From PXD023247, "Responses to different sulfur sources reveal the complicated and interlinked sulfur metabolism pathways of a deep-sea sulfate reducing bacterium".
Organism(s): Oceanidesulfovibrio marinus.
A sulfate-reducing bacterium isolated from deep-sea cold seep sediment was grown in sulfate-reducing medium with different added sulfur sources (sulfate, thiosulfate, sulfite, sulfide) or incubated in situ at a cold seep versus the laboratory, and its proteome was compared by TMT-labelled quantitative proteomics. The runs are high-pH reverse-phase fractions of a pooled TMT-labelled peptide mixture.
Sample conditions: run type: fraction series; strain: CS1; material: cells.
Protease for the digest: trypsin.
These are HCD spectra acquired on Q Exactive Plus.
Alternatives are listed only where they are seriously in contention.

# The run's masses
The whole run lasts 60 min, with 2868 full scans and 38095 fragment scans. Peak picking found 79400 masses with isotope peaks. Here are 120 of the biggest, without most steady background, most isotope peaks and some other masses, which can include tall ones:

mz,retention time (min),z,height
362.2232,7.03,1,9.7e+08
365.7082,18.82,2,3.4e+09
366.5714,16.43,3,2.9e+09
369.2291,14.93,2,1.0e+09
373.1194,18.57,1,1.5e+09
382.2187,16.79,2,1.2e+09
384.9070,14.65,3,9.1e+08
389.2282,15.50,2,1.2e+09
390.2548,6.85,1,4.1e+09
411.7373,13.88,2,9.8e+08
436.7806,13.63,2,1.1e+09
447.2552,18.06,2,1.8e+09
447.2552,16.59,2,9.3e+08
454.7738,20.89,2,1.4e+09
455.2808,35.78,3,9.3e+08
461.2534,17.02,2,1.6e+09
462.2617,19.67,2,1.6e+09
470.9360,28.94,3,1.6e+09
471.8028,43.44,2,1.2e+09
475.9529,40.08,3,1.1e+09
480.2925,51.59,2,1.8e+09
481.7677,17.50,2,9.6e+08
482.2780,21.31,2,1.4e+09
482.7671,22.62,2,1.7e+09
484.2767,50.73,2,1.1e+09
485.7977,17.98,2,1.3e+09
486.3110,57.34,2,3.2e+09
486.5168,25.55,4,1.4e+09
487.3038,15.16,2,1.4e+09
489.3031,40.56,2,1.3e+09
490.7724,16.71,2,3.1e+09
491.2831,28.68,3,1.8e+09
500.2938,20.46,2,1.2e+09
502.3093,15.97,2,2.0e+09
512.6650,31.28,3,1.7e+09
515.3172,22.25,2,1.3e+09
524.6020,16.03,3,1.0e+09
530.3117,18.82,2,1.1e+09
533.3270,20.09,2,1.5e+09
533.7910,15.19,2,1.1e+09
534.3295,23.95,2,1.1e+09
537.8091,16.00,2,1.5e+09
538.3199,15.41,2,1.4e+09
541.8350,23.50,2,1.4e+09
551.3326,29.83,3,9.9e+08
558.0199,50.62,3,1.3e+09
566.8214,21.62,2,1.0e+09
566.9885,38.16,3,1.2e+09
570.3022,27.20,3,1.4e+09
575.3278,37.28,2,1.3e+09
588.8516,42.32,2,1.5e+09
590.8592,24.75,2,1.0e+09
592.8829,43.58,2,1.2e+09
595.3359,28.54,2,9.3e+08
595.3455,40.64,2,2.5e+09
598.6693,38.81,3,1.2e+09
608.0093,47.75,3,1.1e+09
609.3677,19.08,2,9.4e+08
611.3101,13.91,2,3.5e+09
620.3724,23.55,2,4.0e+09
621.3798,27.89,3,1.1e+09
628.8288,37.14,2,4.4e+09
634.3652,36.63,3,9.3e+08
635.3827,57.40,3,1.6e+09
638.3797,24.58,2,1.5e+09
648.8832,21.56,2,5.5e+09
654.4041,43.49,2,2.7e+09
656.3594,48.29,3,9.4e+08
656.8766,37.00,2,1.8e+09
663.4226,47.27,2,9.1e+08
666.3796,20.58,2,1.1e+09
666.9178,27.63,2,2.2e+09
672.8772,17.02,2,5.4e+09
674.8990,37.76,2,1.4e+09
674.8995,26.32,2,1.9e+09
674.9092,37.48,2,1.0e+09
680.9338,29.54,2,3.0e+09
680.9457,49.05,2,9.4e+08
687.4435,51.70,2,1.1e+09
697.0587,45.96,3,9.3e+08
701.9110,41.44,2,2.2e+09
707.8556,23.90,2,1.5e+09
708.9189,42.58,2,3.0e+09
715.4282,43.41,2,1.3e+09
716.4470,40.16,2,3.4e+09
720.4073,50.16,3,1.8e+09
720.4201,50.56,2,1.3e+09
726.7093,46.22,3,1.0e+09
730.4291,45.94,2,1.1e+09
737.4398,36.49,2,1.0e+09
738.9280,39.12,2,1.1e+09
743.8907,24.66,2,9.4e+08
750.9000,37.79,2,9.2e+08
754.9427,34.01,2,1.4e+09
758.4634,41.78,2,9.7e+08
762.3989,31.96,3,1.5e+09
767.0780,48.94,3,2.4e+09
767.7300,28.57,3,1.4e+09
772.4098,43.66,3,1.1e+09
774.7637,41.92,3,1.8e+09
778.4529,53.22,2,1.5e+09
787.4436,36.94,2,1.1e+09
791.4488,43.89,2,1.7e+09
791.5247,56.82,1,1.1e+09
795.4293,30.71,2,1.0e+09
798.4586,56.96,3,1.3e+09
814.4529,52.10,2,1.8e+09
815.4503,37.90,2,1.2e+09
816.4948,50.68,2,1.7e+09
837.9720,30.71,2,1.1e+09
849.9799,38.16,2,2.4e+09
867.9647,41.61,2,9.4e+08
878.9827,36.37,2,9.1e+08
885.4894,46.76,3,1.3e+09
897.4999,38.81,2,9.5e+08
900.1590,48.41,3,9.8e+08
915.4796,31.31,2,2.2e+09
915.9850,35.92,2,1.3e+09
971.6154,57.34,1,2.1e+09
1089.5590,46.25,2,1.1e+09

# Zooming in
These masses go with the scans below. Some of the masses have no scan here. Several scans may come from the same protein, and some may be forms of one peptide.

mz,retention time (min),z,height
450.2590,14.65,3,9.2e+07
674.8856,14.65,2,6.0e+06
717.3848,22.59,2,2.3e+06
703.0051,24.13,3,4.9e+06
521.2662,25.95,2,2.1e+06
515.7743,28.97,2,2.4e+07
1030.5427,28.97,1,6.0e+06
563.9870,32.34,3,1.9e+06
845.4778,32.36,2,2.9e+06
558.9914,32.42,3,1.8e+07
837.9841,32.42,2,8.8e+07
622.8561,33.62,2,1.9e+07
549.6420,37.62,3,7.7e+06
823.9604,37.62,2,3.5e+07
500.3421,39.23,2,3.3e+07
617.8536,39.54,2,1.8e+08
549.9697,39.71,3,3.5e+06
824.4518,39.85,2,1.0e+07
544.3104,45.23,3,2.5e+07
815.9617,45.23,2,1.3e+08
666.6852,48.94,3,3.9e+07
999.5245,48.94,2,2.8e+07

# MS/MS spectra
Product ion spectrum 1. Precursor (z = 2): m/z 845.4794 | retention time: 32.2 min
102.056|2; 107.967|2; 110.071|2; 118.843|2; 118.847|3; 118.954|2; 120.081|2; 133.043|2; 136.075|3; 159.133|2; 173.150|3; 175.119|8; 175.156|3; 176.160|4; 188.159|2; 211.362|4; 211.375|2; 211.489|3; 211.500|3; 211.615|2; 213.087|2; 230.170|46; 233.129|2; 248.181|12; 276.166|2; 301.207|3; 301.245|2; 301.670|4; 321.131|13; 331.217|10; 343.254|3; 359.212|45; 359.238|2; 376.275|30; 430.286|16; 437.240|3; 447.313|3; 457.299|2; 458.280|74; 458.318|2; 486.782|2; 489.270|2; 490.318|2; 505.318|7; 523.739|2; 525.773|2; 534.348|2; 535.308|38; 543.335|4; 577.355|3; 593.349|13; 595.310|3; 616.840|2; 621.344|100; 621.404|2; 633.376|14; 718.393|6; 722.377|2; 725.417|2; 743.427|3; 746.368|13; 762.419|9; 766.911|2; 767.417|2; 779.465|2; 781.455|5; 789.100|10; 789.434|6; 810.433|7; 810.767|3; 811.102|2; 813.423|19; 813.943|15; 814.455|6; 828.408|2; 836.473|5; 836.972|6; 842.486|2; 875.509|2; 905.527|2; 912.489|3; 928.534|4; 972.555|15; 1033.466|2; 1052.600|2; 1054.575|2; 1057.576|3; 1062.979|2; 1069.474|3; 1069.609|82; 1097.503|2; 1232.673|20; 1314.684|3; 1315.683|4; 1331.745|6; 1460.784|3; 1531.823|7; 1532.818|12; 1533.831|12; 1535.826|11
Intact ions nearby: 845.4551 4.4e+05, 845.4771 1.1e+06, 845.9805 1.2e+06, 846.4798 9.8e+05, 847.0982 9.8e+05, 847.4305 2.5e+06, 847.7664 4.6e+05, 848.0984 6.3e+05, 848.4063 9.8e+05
Rank 1: (+229.16)-EVYPPIEQEK(+229.16) [very high, 99%]
Source protein: phosphoglycolate phosphatase (E8L03_13645, A0ABX6NGZ7)
Annotated peaks: imm. E 102.056, imm. Y 136.075, cleaved tag 230.170, a(1) 331.217, b(1) 359.212, y(1) 376.275, a(2) 430.286, PPIE internal 437.240, b(2) 458.280, y(6)++ 486.782, y(2) 505.318, y(7)++ 535.308, a(3) 593.349, y(8)++ 616.840, b(3) 621.344, y(3) 633.376, b(4) 718.393, y(4) 762.419, precursor-H2O++ 836.473, precursor-H2O++ M+1 836.972, y(5) 875.509, b(6) 928.534, y(6) 972.555, b(7) 1057.576, y(7) 1069.609, y(8) 1232.673, b(9) 1314.684, b(9) M+1 1315.683, y(9) 1331.745

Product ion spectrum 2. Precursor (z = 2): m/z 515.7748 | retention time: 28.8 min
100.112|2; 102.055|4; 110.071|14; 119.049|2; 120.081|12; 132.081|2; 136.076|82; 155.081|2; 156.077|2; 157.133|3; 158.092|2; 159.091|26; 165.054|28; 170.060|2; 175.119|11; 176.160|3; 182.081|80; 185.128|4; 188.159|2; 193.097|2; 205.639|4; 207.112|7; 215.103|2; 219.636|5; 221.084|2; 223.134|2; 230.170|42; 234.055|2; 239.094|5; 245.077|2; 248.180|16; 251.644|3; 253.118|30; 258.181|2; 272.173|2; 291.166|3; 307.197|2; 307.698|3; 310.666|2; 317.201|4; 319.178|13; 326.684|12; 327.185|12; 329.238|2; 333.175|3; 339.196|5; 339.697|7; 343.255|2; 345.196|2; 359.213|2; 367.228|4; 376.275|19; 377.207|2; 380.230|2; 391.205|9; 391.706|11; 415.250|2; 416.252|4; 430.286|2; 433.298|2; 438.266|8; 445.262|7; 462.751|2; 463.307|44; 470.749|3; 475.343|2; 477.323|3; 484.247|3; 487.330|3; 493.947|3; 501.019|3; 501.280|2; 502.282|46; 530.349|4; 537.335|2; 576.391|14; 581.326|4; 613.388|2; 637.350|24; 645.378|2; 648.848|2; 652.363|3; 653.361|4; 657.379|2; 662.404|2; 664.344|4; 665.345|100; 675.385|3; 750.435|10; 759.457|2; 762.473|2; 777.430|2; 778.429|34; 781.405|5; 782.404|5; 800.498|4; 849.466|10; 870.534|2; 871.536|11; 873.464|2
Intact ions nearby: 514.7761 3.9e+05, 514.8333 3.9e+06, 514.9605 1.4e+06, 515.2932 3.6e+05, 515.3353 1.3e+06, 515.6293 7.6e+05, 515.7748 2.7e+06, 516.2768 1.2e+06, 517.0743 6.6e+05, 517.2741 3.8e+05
Rank 1: (+229.16)-SQGYIAY [high, 95%]
Source protein: Uncharacterized protein (E8L03_19600, A0ABX6NJZ6)
Annotated peaks: imm. Y 136.076, IA-CO internal 157.133, y(1) 182.081, IA internal 185.128, cleaved tag 230.170, y(2) 253.118, b(1) 317.201, b(2) 445.262, b(3) 502.282, a(4) 637.350, b(4) 665.345, a(5) 750.435, b(5) 778.429, b(6) 849.466

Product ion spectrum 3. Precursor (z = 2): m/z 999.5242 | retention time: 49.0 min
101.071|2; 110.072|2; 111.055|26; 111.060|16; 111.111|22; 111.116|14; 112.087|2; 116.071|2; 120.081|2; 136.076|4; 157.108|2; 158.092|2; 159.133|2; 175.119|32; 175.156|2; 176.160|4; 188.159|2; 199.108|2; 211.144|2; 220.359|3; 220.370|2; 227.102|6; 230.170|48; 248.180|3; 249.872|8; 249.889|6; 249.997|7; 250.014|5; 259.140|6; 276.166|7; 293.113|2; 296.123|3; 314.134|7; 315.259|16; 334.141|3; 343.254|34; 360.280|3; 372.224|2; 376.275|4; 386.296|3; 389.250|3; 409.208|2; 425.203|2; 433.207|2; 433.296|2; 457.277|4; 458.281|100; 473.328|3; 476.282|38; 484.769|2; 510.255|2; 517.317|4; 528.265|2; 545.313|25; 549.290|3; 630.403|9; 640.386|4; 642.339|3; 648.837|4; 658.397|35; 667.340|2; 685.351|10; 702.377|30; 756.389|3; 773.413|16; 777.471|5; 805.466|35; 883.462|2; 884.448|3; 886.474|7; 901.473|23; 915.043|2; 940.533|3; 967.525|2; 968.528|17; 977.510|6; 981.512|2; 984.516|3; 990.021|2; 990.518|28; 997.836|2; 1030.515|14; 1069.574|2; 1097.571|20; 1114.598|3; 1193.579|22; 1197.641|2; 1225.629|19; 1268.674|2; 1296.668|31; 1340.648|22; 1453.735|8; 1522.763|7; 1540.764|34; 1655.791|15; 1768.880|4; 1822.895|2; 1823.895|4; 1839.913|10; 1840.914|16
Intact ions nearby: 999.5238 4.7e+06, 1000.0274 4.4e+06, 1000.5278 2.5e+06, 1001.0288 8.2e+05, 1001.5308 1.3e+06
Rank 1: (+229.16)-LDSLFYEQAPESLTR [very high, 99%]
Source protein: Pyruvate formate lyase-activating protein (E8L03_16580, A0ABX6NL42)
Annotated peaks: imm. Q 101.071, imm. R-NH3 112.087, imm. F 120.081, imm. Y 136.076, y(1)-H2O 157.108, y(1)-NH3 158.092, y(1) 175.119, PE-CO internal 199.108, PE internal 227.102, cleaved tag 230.170, y(2)-NH3 259.140, y(2) 276.166, YE internal 293.113, PES-H2O internal 296.123, PES internal 314.134, a(1) 315.259, b(1) 343.254, y(3)-NH3 372.224, y(3) 389.250, b(2) 458.281, y(4) 476.282, a(3) 517.317, PESLT internal 528.265, b(3) 545.313, a(4) 630.403, b(4)-H2O 640.386, b(4) 658.397, y(6)-NH3 685.351, y(6) 702.377, y(7)-NH3 756.389, y(7) 773.413, a(5) 777.471, b(5) 805.466, y(8)-H2O 883.462, y(8)-NH3 884.448, y(8) 901.473, a(6) 940.533, b(6) 968.528, precursor-H2O++ 990.518, y(9) 1030.515, a(7) 1069.574, b(7) 1097.571, y(10) 1193.579, a(8) 1197.641, b(8) 1225.629, a(9) 1268.674, b(9) 1296.668, y(11) 1340.648, y(12) 1453.735, b(11) 1522.763, y(13) 1540.764, y(14) 1655.791

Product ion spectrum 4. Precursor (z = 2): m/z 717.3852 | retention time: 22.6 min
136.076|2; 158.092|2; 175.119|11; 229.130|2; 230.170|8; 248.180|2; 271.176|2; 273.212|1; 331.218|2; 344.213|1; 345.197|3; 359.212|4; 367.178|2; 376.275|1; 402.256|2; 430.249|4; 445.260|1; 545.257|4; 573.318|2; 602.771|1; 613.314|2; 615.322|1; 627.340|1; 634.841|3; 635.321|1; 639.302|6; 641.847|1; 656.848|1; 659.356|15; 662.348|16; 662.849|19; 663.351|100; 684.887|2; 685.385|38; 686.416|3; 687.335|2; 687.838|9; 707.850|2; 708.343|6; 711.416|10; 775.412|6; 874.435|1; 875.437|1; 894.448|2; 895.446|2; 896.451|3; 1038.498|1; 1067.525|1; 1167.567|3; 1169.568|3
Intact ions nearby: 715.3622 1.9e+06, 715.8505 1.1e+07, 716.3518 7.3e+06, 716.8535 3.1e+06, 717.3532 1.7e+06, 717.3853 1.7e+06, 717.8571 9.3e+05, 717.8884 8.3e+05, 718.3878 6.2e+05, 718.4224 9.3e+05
Rank 1: (+229.16)-NTVDPM(+15.99)TLAAR [low, 55%]; or another sequence or form [low, 45%]
Source protein: Uncharacterized protein (E8L03_19600, A0ABX6NJZ6), if the peptide is right
Annotated peaks: y(1)-NH3 158.092, y(1) 175.119, y(2)-NH3 229.130, cleaved tag 230.170, b(1) 344.213, b(2) 445.260, b(4) 659.356, precursor-CH4SO++ 685.385, y(7)-CH4SO 711.416, y(7) 775.412

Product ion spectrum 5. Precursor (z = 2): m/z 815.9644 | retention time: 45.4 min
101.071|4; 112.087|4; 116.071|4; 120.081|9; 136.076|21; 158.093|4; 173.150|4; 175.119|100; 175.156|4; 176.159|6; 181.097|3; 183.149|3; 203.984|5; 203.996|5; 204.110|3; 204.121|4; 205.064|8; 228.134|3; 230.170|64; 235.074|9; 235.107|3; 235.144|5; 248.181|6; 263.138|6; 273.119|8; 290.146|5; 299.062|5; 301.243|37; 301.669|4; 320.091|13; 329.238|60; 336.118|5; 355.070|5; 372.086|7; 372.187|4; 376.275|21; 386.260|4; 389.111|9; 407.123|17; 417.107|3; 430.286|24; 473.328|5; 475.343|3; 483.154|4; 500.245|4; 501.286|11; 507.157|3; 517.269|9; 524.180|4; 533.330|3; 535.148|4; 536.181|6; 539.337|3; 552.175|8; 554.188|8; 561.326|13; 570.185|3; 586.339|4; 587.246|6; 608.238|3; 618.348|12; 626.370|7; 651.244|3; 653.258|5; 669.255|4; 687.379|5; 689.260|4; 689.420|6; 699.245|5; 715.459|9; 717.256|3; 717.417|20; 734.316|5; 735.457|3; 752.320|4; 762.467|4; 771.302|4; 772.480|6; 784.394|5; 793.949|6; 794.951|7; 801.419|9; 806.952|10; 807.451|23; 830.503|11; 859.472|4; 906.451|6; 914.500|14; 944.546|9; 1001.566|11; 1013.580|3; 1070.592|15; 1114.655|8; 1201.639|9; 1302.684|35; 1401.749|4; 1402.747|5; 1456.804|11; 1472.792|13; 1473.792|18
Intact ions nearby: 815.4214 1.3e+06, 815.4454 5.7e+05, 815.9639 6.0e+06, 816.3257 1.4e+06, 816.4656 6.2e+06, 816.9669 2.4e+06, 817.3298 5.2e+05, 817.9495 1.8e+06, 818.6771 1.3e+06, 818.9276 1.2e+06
Rank 1: (+229.16)-VTMGVLNGIGAVDR [very high, 99%]
Source protein: DNA-binding protein (DQK91_06515, A0A6P1ZJR2)
Annotated peaks: imm. R-NH3 112.087, y(1)-NH3 158.093, y(1) 175.119, LN internal 228.134, cleaved tag 230.170, y(2)-NH3 273.119, y(2) 290.146, a(1) 301.243, b(1) 329.238, y(3)-NH3 372.187, b(2) 430.286, y(5)-NH3 500.245, y(5) 517.269, a(3) 533.330, b(3) 561.326, b(4) 618.348, y(7) 687.379, a(5) 689.420, b(5) 717.417, y(8)-NH3 784.394, y(8) 801.419, precursor-H2O++ 806.952, precursor-NH3++ 807.451, b(6) 830.503, y(9) 914.500, b(7) 944.546, b(8) 1001.566, y(10) 1013.580, y(11) 1070.592, b(9) 1114.655, y(12) 1201.639, y(13) 1302.684, b(13) 1456.804

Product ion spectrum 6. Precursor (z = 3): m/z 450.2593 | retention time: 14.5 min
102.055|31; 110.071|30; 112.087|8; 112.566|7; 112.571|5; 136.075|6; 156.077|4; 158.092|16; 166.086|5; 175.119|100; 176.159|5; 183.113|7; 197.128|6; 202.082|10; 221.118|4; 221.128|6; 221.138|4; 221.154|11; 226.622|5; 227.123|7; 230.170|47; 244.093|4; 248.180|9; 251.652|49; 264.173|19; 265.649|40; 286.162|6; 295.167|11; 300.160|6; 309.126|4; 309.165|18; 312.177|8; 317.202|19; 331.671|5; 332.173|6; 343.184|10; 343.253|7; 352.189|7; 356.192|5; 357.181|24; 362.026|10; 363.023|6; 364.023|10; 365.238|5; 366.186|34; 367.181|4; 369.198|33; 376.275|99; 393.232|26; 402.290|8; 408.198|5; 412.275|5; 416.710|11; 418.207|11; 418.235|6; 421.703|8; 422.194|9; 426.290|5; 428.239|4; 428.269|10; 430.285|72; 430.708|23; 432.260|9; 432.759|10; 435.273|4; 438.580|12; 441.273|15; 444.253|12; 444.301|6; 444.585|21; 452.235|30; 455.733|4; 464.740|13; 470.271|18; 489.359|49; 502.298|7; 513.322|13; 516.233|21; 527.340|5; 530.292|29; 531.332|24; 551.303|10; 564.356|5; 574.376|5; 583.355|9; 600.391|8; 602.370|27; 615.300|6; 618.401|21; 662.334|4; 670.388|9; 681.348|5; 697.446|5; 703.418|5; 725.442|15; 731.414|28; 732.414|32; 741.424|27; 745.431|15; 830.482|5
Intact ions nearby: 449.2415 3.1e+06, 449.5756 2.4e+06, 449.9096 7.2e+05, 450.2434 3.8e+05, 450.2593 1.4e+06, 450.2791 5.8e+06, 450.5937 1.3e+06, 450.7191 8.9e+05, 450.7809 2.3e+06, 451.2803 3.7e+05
Rank 1: (+229.16)-YHSNELK(+229.16) [very high, 99%]
Source protein: DNA-binding protein (DQK91_06515, A0A6P1ZJR2)
Annotated peaks: imm. E 102.055, imm. H 110.071, imm. Y 136.075, cleaved tag 230.170, b(2)++ 265.649, b(3)-H2O++ 300.160, b(3)++ 309.165, b(4)-H2O++ 357.181, a(1) 365.238, b(4)++ 366.186, y(1) 376.275, b(1) 393.232, b(5)-H2O++ 421.703, b(5)-NH3++ 422.194, b(5)++ 430.708, precursor-H2O+++ 444.253, precursor-NH3+++ 444.585, y(2) 489.359, a(2) 502.298, b(2) 530.292, y(3)-H2O 600.391, y(3) 618.401
Likely also present: (+229.16)-LTSAEVM(+15.99)GHR, 3+, precursor 449.24. Ions: y(1) 175.119, y(2) 312.177, y(3) 369.198, b(2) 444.301, y(4) 516.233, b(3) 531.332, b(4) 602.370, y(5) 615.300, b(5) 731.414, b(6) 830.482

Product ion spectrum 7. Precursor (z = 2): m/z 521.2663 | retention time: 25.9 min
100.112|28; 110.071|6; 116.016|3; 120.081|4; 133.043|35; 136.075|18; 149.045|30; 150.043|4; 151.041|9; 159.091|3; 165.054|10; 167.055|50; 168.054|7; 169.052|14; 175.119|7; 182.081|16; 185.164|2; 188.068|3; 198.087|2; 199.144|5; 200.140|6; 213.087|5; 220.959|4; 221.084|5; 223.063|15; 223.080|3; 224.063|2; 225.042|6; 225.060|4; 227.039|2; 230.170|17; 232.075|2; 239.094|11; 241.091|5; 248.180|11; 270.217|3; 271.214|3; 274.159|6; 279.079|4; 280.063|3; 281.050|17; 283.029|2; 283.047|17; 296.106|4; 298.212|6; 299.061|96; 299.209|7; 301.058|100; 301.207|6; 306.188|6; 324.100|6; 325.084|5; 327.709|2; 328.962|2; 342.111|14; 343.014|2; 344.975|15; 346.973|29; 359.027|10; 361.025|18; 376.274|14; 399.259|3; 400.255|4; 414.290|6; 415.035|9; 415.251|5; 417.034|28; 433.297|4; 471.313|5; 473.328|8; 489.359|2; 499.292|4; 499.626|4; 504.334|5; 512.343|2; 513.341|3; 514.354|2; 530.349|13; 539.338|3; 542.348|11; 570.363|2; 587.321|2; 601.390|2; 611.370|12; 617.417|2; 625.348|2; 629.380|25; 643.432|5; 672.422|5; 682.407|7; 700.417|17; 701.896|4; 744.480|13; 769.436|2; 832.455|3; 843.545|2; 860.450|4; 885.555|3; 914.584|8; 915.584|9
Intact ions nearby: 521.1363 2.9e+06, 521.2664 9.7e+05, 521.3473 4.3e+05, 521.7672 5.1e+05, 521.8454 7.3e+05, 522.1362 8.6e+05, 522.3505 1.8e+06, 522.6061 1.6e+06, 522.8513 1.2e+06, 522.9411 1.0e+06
Rank 1: (+229.16)-AIGASAC(+57.02)Y [high, 90%]
Source protein: phosphoglycolate phosphatase (E8L03_13645, A0ABX6NGZ7)
Annotated peaks: imm. C(cam) 133.043, imm. Y 136.075, y(1) 182.081, cleaved tag 230.170, b(1) 301.207, y(2)-H2O 324.100, y(2) 342.111, b(2) 414.290, b(3) 471.313, a(4) 514.354, b(4) 542.348, a(5) 601.390, b(5)-H2O 611.370, b(5) 629.380, a(6) 672.422, b(6)-H2O 682.407, b(6) 700.417, a(7) 832.455, b(7) 860.450

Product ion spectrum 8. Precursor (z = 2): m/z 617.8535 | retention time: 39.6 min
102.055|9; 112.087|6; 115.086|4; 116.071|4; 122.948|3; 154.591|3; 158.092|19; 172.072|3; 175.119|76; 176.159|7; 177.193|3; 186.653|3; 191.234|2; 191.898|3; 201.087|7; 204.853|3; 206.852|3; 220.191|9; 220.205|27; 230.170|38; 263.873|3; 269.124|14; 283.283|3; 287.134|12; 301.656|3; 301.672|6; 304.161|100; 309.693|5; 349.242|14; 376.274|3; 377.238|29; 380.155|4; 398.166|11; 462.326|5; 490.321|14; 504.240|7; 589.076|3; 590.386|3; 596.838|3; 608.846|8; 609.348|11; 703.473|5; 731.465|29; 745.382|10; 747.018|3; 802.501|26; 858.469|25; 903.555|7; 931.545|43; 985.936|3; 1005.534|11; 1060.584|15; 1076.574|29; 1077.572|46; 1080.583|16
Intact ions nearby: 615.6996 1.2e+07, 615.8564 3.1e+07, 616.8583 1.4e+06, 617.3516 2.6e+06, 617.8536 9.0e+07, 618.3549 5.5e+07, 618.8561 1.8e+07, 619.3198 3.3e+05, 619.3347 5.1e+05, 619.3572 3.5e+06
Rank 1: (+229.16)-FLQLAEER [very high, 99%]
Source protein: Uncharacterized protein (E8L03_19600, A0ABX6NJZ6)
Annotated peaks: imm. E 102.055, imm. R-NH3 112.087, y(1)-NH3 158.092, y(1) 175.119, AE internal 201.087, cleaved tag 230.170, y(2)-NH3 287.134, y(2) 304.161, a(1) 349.242, b(1) 377.238, a(2) 462.326, b(2) 490.321, y(4) 504.240, a(3) 590.386, precursor-H2O++ 608.846, precursor-H2O++ M+1 609.348, a(4) 703.473, b(4) 731.465, y(6) 745.382, b(5) 802.501, y(7) 858.469, b(6) 931.545, b(7) 1060.584

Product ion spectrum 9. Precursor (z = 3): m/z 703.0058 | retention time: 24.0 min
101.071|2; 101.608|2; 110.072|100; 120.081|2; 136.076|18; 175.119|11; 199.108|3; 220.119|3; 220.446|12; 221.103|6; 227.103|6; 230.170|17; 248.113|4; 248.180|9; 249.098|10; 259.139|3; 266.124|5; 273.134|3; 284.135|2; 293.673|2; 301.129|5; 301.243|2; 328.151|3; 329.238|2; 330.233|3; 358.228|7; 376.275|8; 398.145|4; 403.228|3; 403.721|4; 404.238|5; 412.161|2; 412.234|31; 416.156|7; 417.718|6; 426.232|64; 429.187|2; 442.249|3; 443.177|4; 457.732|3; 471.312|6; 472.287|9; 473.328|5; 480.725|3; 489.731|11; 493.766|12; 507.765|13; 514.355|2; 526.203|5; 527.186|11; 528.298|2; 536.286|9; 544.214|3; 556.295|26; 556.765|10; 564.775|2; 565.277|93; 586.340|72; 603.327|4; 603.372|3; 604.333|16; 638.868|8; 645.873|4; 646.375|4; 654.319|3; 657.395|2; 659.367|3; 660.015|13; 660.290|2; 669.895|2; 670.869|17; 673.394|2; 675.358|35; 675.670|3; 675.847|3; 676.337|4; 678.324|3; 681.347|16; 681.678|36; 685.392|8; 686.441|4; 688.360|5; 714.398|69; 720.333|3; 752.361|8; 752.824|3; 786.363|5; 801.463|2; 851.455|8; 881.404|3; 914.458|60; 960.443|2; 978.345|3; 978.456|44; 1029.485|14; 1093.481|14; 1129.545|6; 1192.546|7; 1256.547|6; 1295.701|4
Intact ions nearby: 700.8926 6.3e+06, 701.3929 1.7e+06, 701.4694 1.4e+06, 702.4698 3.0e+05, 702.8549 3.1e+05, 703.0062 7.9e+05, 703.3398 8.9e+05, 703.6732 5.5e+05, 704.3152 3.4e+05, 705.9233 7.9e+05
Rank 1: (+229.16)-QLDQHYDPETDLM(+15.99)TR [very high, 99%]
Source protein: Uncharacterized protein (E8L03_19600, A0ABX6NJZ6)
Annotated peaks: imm. Q 101.071, imm. H 110.072, imm. Y 136.076, y(1) 175.119, PE-CO internal 199.108, PE internal 227.103, cleaved tag 230.170, y(2)-NH3 259.139, QH internal 266.124, HY-CO internal 273.134, HY internal 301.129, PET internal 328.151, a(1) 330.233, b(1) 358.228, HYD internal 416.156, b(5)-NH3++ 417.718, b(5)++ 426.232, QHY internal 429.187, DPET internal 443.177, y(8)-CH4SO++ 457.732, b(2) 471.312, y(4)-CH4SO 472.287, y(8)-H2O++ 480.725, y(8)++ 489.731, b(6)++ 507.765, y(4) 536.286, DQHY internal 544.214, b(7)-NH3++ 556.765, b(7)++ 565.277, b(3) 586.340, b(9)++ 678.324, y(6)-CH4SO 688.360, b(4) 714.398, b(10)-NH3++ 720.333, y(6) 752.361, y(12)-NH3++ 752.824, b(11)++ 786.363, b(5) 851.455, y(7) 881.404, y(8)-CH4SO 914.458, y(8)-H2O 960.443, y(8) 978.456, y(9)-CH4SO 1029.485, y(9) 1093.481, b(7) 1129.545, y(10)-CH4SO 1192.546, y(10) 1256.547

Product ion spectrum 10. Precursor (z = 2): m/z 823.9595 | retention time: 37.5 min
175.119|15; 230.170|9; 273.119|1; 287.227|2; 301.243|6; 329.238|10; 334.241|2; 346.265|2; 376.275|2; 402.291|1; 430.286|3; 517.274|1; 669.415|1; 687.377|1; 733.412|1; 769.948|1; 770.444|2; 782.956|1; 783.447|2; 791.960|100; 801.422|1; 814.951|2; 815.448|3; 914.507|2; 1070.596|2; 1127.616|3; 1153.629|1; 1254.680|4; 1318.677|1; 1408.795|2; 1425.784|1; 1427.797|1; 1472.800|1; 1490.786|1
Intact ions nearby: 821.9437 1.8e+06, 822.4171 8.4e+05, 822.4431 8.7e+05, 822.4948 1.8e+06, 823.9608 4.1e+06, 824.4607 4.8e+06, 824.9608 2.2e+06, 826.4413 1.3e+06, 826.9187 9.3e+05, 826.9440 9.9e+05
Relative to scan 5, the neutral mass is about 15.99 Da heavier. Recurring here: scan 5's b(1), b(2), y(1), y(5), y(7), y(8), y(9) and y(11). Moved by the same mass: scan 5's b(5) to 733.412, b(13) to 1472.800, y(13) to 1318.677.
Rank 1: (+229.16)-VTM(+15.99)GVLNGIGAVDR [very high, 99%]
Source protein: DNA-binding protein (DQK91_06515, A0A6P1ZJR2)
Annotated peaks: y(1) 175.119, cleaved tag 230.170, y(2)-NH3 273.119, a(1) 301.243, b(1) 329.238, a(2) 402.291, b(2) 430.286, y(5) 517.274, b(5)-CH4SO 669.415, y(7) 687.377, b(5) 733.412, precursor-CH4SO++ 791.960, y(8) 801.422, precursor-H2O++ 814.951, precursor-NH3++ 815.448, y(9) 914.507, y(11) 1070.596, y(12)-CH4SO 1153.629, y(13)-CH4SO 1254.680, y(13) 1318.677, b(13)-CH4SO 1408.795, b(13) 1472.800

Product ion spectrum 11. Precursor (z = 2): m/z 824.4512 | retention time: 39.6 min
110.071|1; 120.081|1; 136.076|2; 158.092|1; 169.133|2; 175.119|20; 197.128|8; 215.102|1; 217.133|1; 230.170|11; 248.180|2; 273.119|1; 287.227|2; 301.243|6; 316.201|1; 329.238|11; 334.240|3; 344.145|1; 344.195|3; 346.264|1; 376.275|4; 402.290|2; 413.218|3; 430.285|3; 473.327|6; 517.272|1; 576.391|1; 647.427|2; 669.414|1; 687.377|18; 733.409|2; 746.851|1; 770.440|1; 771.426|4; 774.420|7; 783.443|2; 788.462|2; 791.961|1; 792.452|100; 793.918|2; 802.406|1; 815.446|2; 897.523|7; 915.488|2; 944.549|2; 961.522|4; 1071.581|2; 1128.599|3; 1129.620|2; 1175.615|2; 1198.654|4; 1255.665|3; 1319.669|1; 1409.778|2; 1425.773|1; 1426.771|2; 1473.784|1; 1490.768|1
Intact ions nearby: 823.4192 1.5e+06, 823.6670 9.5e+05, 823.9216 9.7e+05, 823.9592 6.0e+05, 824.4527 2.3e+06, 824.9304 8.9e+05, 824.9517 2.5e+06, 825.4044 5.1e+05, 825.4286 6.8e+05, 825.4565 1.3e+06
Against scan 10, the neutral mass is about 0.98 Da heavier. Shared peaks include scan 10's b(1), b(2), b(5), y(1), y(5) and y(7). Moved by the same mass: that scan's b(13) to 1473.784, y(8) to 802.406, y(9) to 915.488, y(11) to 1071.581, y(13) to 1319.669.
Rank 1: (+229.16)-VTM(+15.99)GVLN(+0.98)GIGAVDR [very high, 99%]
Source protein: DNA-binding protein (DQK91_06515, A0A6P1ZJR2)
Annotated peaks: y(1)-NH3 158.092, y(1) 175.119, cleaved tag 230.170, y(2)-NH3 273.119, a(1) 301.243, b(1) 329.238, y(7)++ 344.195, a(2) 402.290, b(2) 430.285, y(5) 517.272, b(5)-CH4SO 669.414, y(7) 687.377, b(5) 733.409, precursor-CH4SO++ 792.452, y(8) 802.406, precursor-H2O++ 815.446, b(7)-CH4SO 897.523, y(9) 915.488, b(7) 961.522, y(11) 1071.581, y(13)-CH4SO 1255.665, y(13) 1319.669, b(13)-CH4SO 1409.778, b(13) 1473.784

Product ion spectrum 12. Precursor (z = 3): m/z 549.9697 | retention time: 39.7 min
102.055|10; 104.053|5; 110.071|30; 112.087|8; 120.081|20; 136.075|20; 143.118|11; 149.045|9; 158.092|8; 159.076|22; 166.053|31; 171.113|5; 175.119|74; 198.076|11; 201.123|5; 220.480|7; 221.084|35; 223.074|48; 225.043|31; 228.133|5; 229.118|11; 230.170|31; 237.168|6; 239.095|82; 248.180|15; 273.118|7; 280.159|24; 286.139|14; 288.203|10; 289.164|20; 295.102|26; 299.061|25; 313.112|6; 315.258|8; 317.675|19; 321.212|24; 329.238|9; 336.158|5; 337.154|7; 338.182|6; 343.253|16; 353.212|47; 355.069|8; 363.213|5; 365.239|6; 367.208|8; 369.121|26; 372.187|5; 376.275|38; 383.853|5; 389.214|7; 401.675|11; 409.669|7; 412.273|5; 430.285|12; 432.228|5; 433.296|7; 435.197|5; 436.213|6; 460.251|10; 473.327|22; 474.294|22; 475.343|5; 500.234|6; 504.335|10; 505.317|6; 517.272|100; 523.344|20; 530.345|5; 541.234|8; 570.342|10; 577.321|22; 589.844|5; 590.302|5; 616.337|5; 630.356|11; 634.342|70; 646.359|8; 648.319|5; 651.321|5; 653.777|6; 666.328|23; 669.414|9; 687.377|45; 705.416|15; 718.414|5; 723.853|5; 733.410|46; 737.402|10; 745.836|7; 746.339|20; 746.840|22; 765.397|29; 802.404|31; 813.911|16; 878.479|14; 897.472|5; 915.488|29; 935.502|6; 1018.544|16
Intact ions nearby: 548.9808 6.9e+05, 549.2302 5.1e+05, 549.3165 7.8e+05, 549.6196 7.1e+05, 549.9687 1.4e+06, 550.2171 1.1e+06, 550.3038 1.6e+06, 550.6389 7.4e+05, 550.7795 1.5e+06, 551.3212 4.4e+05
The same neutral mass as scan 11, in a different charge state and at about the same time. The peaks in common include that scan's b(1), b(2), b(5), y(1), y(5), y(7), y(8) and y(9).
Rank 1: (+229.16)-VTM(+15.99)GVLN(+0.98)GIGAVDR [very high, 99%]
Source protein: DNA-binding protein (DQK91_06515, A0A6P1ZJR2)
Annotated peaks: imm. M 104.053, imm. R-NH3 112.087, y(1)-NH3 158.092, y(1) 175.119, GIG internal 228.133, cleaved tag 230.170, y(2)-NH3 273.118, LN(+0.98)G internal 286.139, b(1) 329.238, y(3)-NH3 372.187, y(3) 389.214, b(2)-H2O 412.273, b(2) 430.285, y(4) 460.251, y(5) 517.272, b(4)-CH4SO 570.342, b(3) 577.321, b(4)-H2O 616.337, y(6) 630.356, b(4) 634.342, b(5)-CH4SO 669.414, y(7) 687.377, a(5) 705.416, b(5) 733.410, y(8) 802.404, y(9)-H2O 897.472, y(9) 915.488, b(8) 1018.544

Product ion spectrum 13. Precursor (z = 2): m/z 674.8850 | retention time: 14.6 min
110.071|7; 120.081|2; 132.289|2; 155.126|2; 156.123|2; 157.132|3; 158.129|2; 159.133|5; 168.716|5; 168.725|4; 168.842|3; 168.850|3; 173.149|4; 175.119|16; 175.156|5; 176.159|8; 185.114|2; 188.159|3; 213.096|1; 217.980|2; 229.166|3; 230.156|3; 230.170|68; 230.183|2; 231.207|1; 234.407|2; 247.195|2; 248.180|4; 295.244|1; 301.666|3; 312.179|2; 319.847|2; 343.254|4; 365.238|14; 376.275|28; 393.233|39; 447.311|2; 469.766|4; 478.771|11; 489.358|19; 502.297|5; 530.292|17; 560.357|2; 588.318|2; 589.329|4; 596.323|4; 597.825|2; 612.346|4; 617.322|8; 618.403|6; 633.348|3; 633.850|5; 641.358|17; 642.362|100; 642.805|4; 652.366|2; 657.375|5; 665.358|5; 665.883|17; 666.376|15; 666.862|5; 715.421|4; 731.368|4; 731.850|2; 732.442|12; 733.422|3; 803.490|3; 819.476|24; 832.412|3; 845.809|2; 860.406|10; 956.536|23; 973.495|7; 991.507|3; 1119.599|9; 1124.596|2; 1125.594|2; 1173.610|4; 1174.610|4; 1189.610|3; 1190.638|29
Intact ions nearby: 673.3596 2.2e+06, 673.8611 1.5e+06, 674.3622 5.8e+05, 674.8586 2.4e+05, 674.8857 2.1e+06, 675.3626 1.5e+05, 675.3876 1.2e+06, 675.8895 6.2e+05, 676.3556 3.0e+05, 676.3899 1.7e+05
The same neutral mass as scan 6, in a different charge state and at about the same time. Shared peaks include scan 6's b(1), b(2), y(1), y(2) and y(3).
Rank 1: (+229.16)-YHSNELK(+229.16) [very high, 99%]
Source protein: DNA-binding protein (DQK91_06515, A0A6P1ZJR2)
Annotated peaks: imm. H 110.071, cleaved tag 230.170, a(1) 365.238, y(1) 376.275, b(1) 393.233, y(6)-H2O++ 469.766, y(6)++ 478.771, y(2) 489.358, a(2) 502.297, b(2) 530.292, a(3) 589.329, b(3) 617.322, y(3) 618.403, precursor-H2O++ 665.883, precursor-NH3++ 666.376, y(4)-NH3 715.421, b(4) 731.368, y(4) 732.442, y(5) 819.476, a(5) 832.412, b(5) 860.406, y(6) 956.536, b(6) 973.495

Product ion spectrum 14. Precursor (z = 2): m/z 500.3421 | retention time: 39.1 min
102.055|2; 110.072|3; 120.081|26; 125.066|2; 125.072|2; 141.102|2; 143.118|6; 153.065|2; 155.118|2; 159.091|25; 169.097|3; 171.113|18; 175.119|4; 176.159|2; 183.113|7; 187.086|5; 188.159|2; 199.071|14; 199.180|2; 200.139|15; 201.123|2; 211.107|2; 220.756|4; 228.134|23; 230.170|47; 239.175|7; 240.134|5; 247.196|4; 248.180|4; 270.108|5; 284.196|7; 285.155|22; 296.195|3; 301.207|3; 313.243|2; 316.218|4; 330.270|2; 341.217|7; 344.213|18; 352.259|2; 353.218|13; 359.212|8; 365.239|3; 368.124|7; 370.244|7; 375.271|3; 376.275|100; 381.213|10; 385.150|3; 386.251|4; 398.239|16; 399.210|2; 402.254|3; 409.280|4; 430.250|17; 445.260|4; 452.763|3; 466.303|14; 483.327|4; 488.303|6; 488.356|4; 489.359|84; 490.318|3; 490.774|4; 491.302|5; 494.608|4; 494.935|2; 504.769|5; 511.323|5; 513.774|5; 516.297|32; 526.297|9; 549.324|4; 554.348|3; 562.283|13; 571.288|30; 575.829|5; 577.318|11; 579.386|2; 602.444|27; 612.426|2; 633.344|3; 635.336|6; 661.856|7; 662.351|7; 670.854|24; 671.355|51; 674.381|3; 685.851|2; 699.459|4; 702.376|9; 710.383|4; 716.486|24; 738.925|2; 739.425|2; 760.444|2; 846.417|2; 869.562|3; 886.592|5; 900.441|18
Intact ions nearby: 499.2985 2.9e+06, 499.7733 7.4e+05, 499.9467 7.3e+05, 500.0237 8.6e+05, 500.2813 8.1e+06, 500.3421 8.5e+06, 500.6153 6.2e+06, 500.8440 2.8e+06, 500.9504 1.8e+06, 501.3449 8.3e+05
Rank 1: IGLNLIK(+229.16) [very high, 99%]
Source protein: DNA-binding protein (DQK91_06515, A0A6P1ZJR2)
Annotated peaks: a(2) 143.118, b(2) 171.113, cleaved tag 230.170, b(3) 284.196, GLN internal 285.155, LNL internal 341.217, a(4) 370.244, y(1) 376.275, b(4)-NH3 381.213, b(4) 398.239, a(5) 483.327, y(2) 489.359, b(5) 511.323, y(3) 602.444, y(4)-NH3 699.459, y(4) 716.486, y(6)-NH3 869.562, y(6) 886.592

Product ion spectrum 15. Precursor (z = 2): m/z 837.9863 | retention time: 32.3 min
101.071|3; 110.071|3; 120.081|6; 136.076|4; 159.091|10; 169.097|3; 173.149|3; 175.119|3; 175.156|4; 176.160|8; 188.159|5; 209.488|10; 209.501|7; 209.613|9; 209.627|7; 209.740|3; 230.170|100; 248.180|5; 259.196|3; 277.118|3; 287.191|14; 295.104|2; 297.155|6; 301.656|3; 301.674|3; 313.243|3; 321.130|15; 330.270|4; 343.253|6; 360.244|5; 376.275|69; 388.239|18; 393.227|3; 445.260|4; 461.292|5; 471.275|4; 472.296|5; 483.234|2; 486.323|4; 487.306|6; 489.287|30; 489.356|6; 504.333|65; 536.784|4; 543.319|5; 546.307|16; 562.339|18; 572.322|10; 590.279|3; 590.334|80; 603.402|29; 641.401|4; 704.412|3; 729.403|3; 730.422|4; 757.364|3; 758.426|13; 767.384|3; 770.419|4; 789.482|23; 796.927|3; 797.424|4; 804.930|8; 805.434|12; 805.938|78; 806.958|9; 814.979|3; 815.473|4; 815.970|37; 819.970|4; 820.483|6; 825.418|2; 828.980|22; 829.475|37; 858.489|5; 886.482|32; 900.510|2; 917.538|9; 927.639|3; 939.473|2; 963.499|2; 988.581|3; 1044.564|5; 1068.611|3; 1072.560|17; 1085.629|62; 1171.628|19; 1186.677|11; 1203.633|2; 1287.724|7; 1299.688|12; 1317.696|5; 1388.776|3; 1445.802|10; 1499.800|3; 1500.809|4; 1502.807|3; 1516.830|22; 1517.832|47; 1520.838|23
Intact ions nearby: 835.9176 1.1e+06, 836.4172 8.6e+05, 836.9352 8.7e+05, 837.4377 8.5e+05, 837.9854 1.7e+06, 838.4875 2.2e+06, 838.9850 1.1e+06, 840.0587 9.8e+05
Rank 1: (+229.16)-GTTTPAQWVQK(+229.16) [very high, 99%]
Source protein: Uncharacterized protein (E8L03_19600, A0ABX6NJZ6)
Annotated peaks: imm. Q 101.071, imm. W 159.091, PA internal 169.097, cleaved tag 230.170, a(1) 259.196, b(1) 287.191, PAQ internal 297.155, a(2) 360.244, y(1) 376.275, b(2) 388.239, a(3) 461.292, b(3)-H2O 471.275, PAQW internal 483.234, y(2)-H2O 486.323, y(2)-NH3 487.306, b(3) 489.287, y(2) 504.333, y(7)++ 543.319, a(4) 562.339, b(4)-H2O 572.322, b(4) 590.334, y(3) 603.402, b(6) 758.426, y(4) 789.482, precursor-H2O++ 828.980, precursor-NH3++ 829.475, a(7) 858.489, b(7) 886.482, y(5)-NH3 900.510, y(5) 917.538, y(6) 988.581, a(8) 1044.564, y(7)-NH3 1068.611, b(8) 1072.560, y(7) 1085.629, b(9) 1171.628, y(8) 1186.677, y(9) 1287.724, b(10) 1299.688, y(10) 1388.776

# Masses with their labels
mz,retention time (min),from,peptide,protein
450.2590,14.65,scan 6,(+229.16)-YHSNELK(+229.16),DNA-binding protein (A0A6P1ZJR2)
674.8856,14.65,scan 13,(+229.16)-YHSNELK(+229.16),DNA-binding protein (A0A6P1ZJR2)
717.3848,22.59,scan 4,(+229.16)-NTVDPM(+15.99)TLAAR (uncertain),"Uncharacterized protein (A0ABX6NJZ6), if the peptide is right"
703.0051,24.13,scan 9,(+229.16)-QLDQHYDPETDLM(+15.99)TR,Uncharacterized protein (A0ABX6NJZ6)
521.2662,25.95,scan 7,(+229.16)-AIGASAC(+57.02)Y,phosphoglycolate phosphatase (A0ABX6NGZ7)
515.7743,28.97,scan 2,(+229.16)-SQGYIAY,Uncharacterized protein (A0ABX6NJZ6)
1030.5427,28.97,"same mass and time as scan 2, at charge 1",(+229.16)-SQGYIAY,Uncharacterized protein (A0ABX6NJZ6)
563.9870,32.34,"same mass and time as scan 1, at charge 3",(+229.16)-EVYPPIEQEK(+229.16),phosphoglycolate phosphatase (A0ABX6NGZ7)
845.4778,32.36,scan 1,(+229.16)-EVYPPIEQEK(+229.16),phosphoglycolate phosphatase (A0ABX6NGZ7)
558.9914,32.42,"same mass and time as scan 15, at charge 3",(+229.16)-GTTTPAQWVQK(+229.16),Uncharacterized protein (A0ABX6NJZ6)
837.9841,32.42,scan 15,(+229.16)-GTTTPAQWVQK(+229.16),Uncharacterized protein (A0ABX6NJZ6)
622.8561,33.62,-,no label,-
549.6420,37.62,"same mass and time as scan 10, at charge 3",(+229.16)-VTM(+15.99)GVLNGIGAVDR,DNA-binding protein (A0A6P1ZJR2)
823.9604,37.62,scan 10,(+229.16)-VTM(+15.99)GVLNGIGAVDR,DNA-binding protein (A0A6P1ZJR2)
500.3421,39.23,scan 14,IGLNLIK(+229.16),DNA-binding protein (A0A6P1ZJR2)
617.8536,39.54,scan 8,(+229.16)-FLQLAEER,Uncharacterized protein (A0ABX6NJZ6)
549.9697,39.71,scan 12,(+229.16)-VTM(+15.99)GVLN(+0.98)GIGAVDR,DNA-binding protein (A0A6P1ZJR2)
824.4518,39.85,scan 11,(+229.16)-VTM(+15.99)GVLN(+0.98)GIGAVDR,DNA-binding protein (A0A6P1ZJR2)
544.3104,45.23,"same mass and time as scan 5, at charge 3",(+229.16)-VTMGVLNGIGAVDR,DNA-binding protein (A0A6P1ZJR2)
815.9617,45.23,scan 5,(+229.16)-VTMGVLNGIGAVDR,DNA-binding protein (A0A6P1ZJR2)
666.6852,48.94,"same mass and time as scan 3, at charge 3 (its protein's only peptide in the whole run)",(+229.16)-LDSLFYEQAPESLTR,Pyruvate formate lyase-activating protein (A0ABX6NL42) (rests on one peptide)
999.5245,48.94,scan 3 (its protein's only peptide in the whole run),(+229.16)-LDSLFYEQAPESLTR,Pyruvate formate lyase-activating protein (A0ABX6NL42) (rests on one peptide)

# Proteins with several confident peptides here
- Scans 1 and 7: 2 peptides of phosphoglycolate phosphatase (E8L03_13645, A0ABX6NGZ7). These scans cover residues 76-85 and 180-187 of its 218 residues.
- Scans 2, 8, 9 and 15: 4 peptides of Uncharacterized protein (E8L03_19600, A0ABX6NJZ6). These scans cover residues 121-128, 235-241 and 313-338 of its 365 residues. Scan 4 may belong here too.
- Scans 5, 6, 10, 11, 12, 13 and 14: 3 peptides of DNA-binding protein (DQK91_06515, A0A6P1ZJR2). These scans cover residues 33-46, 59-65 and 132-138 of its 139 residues.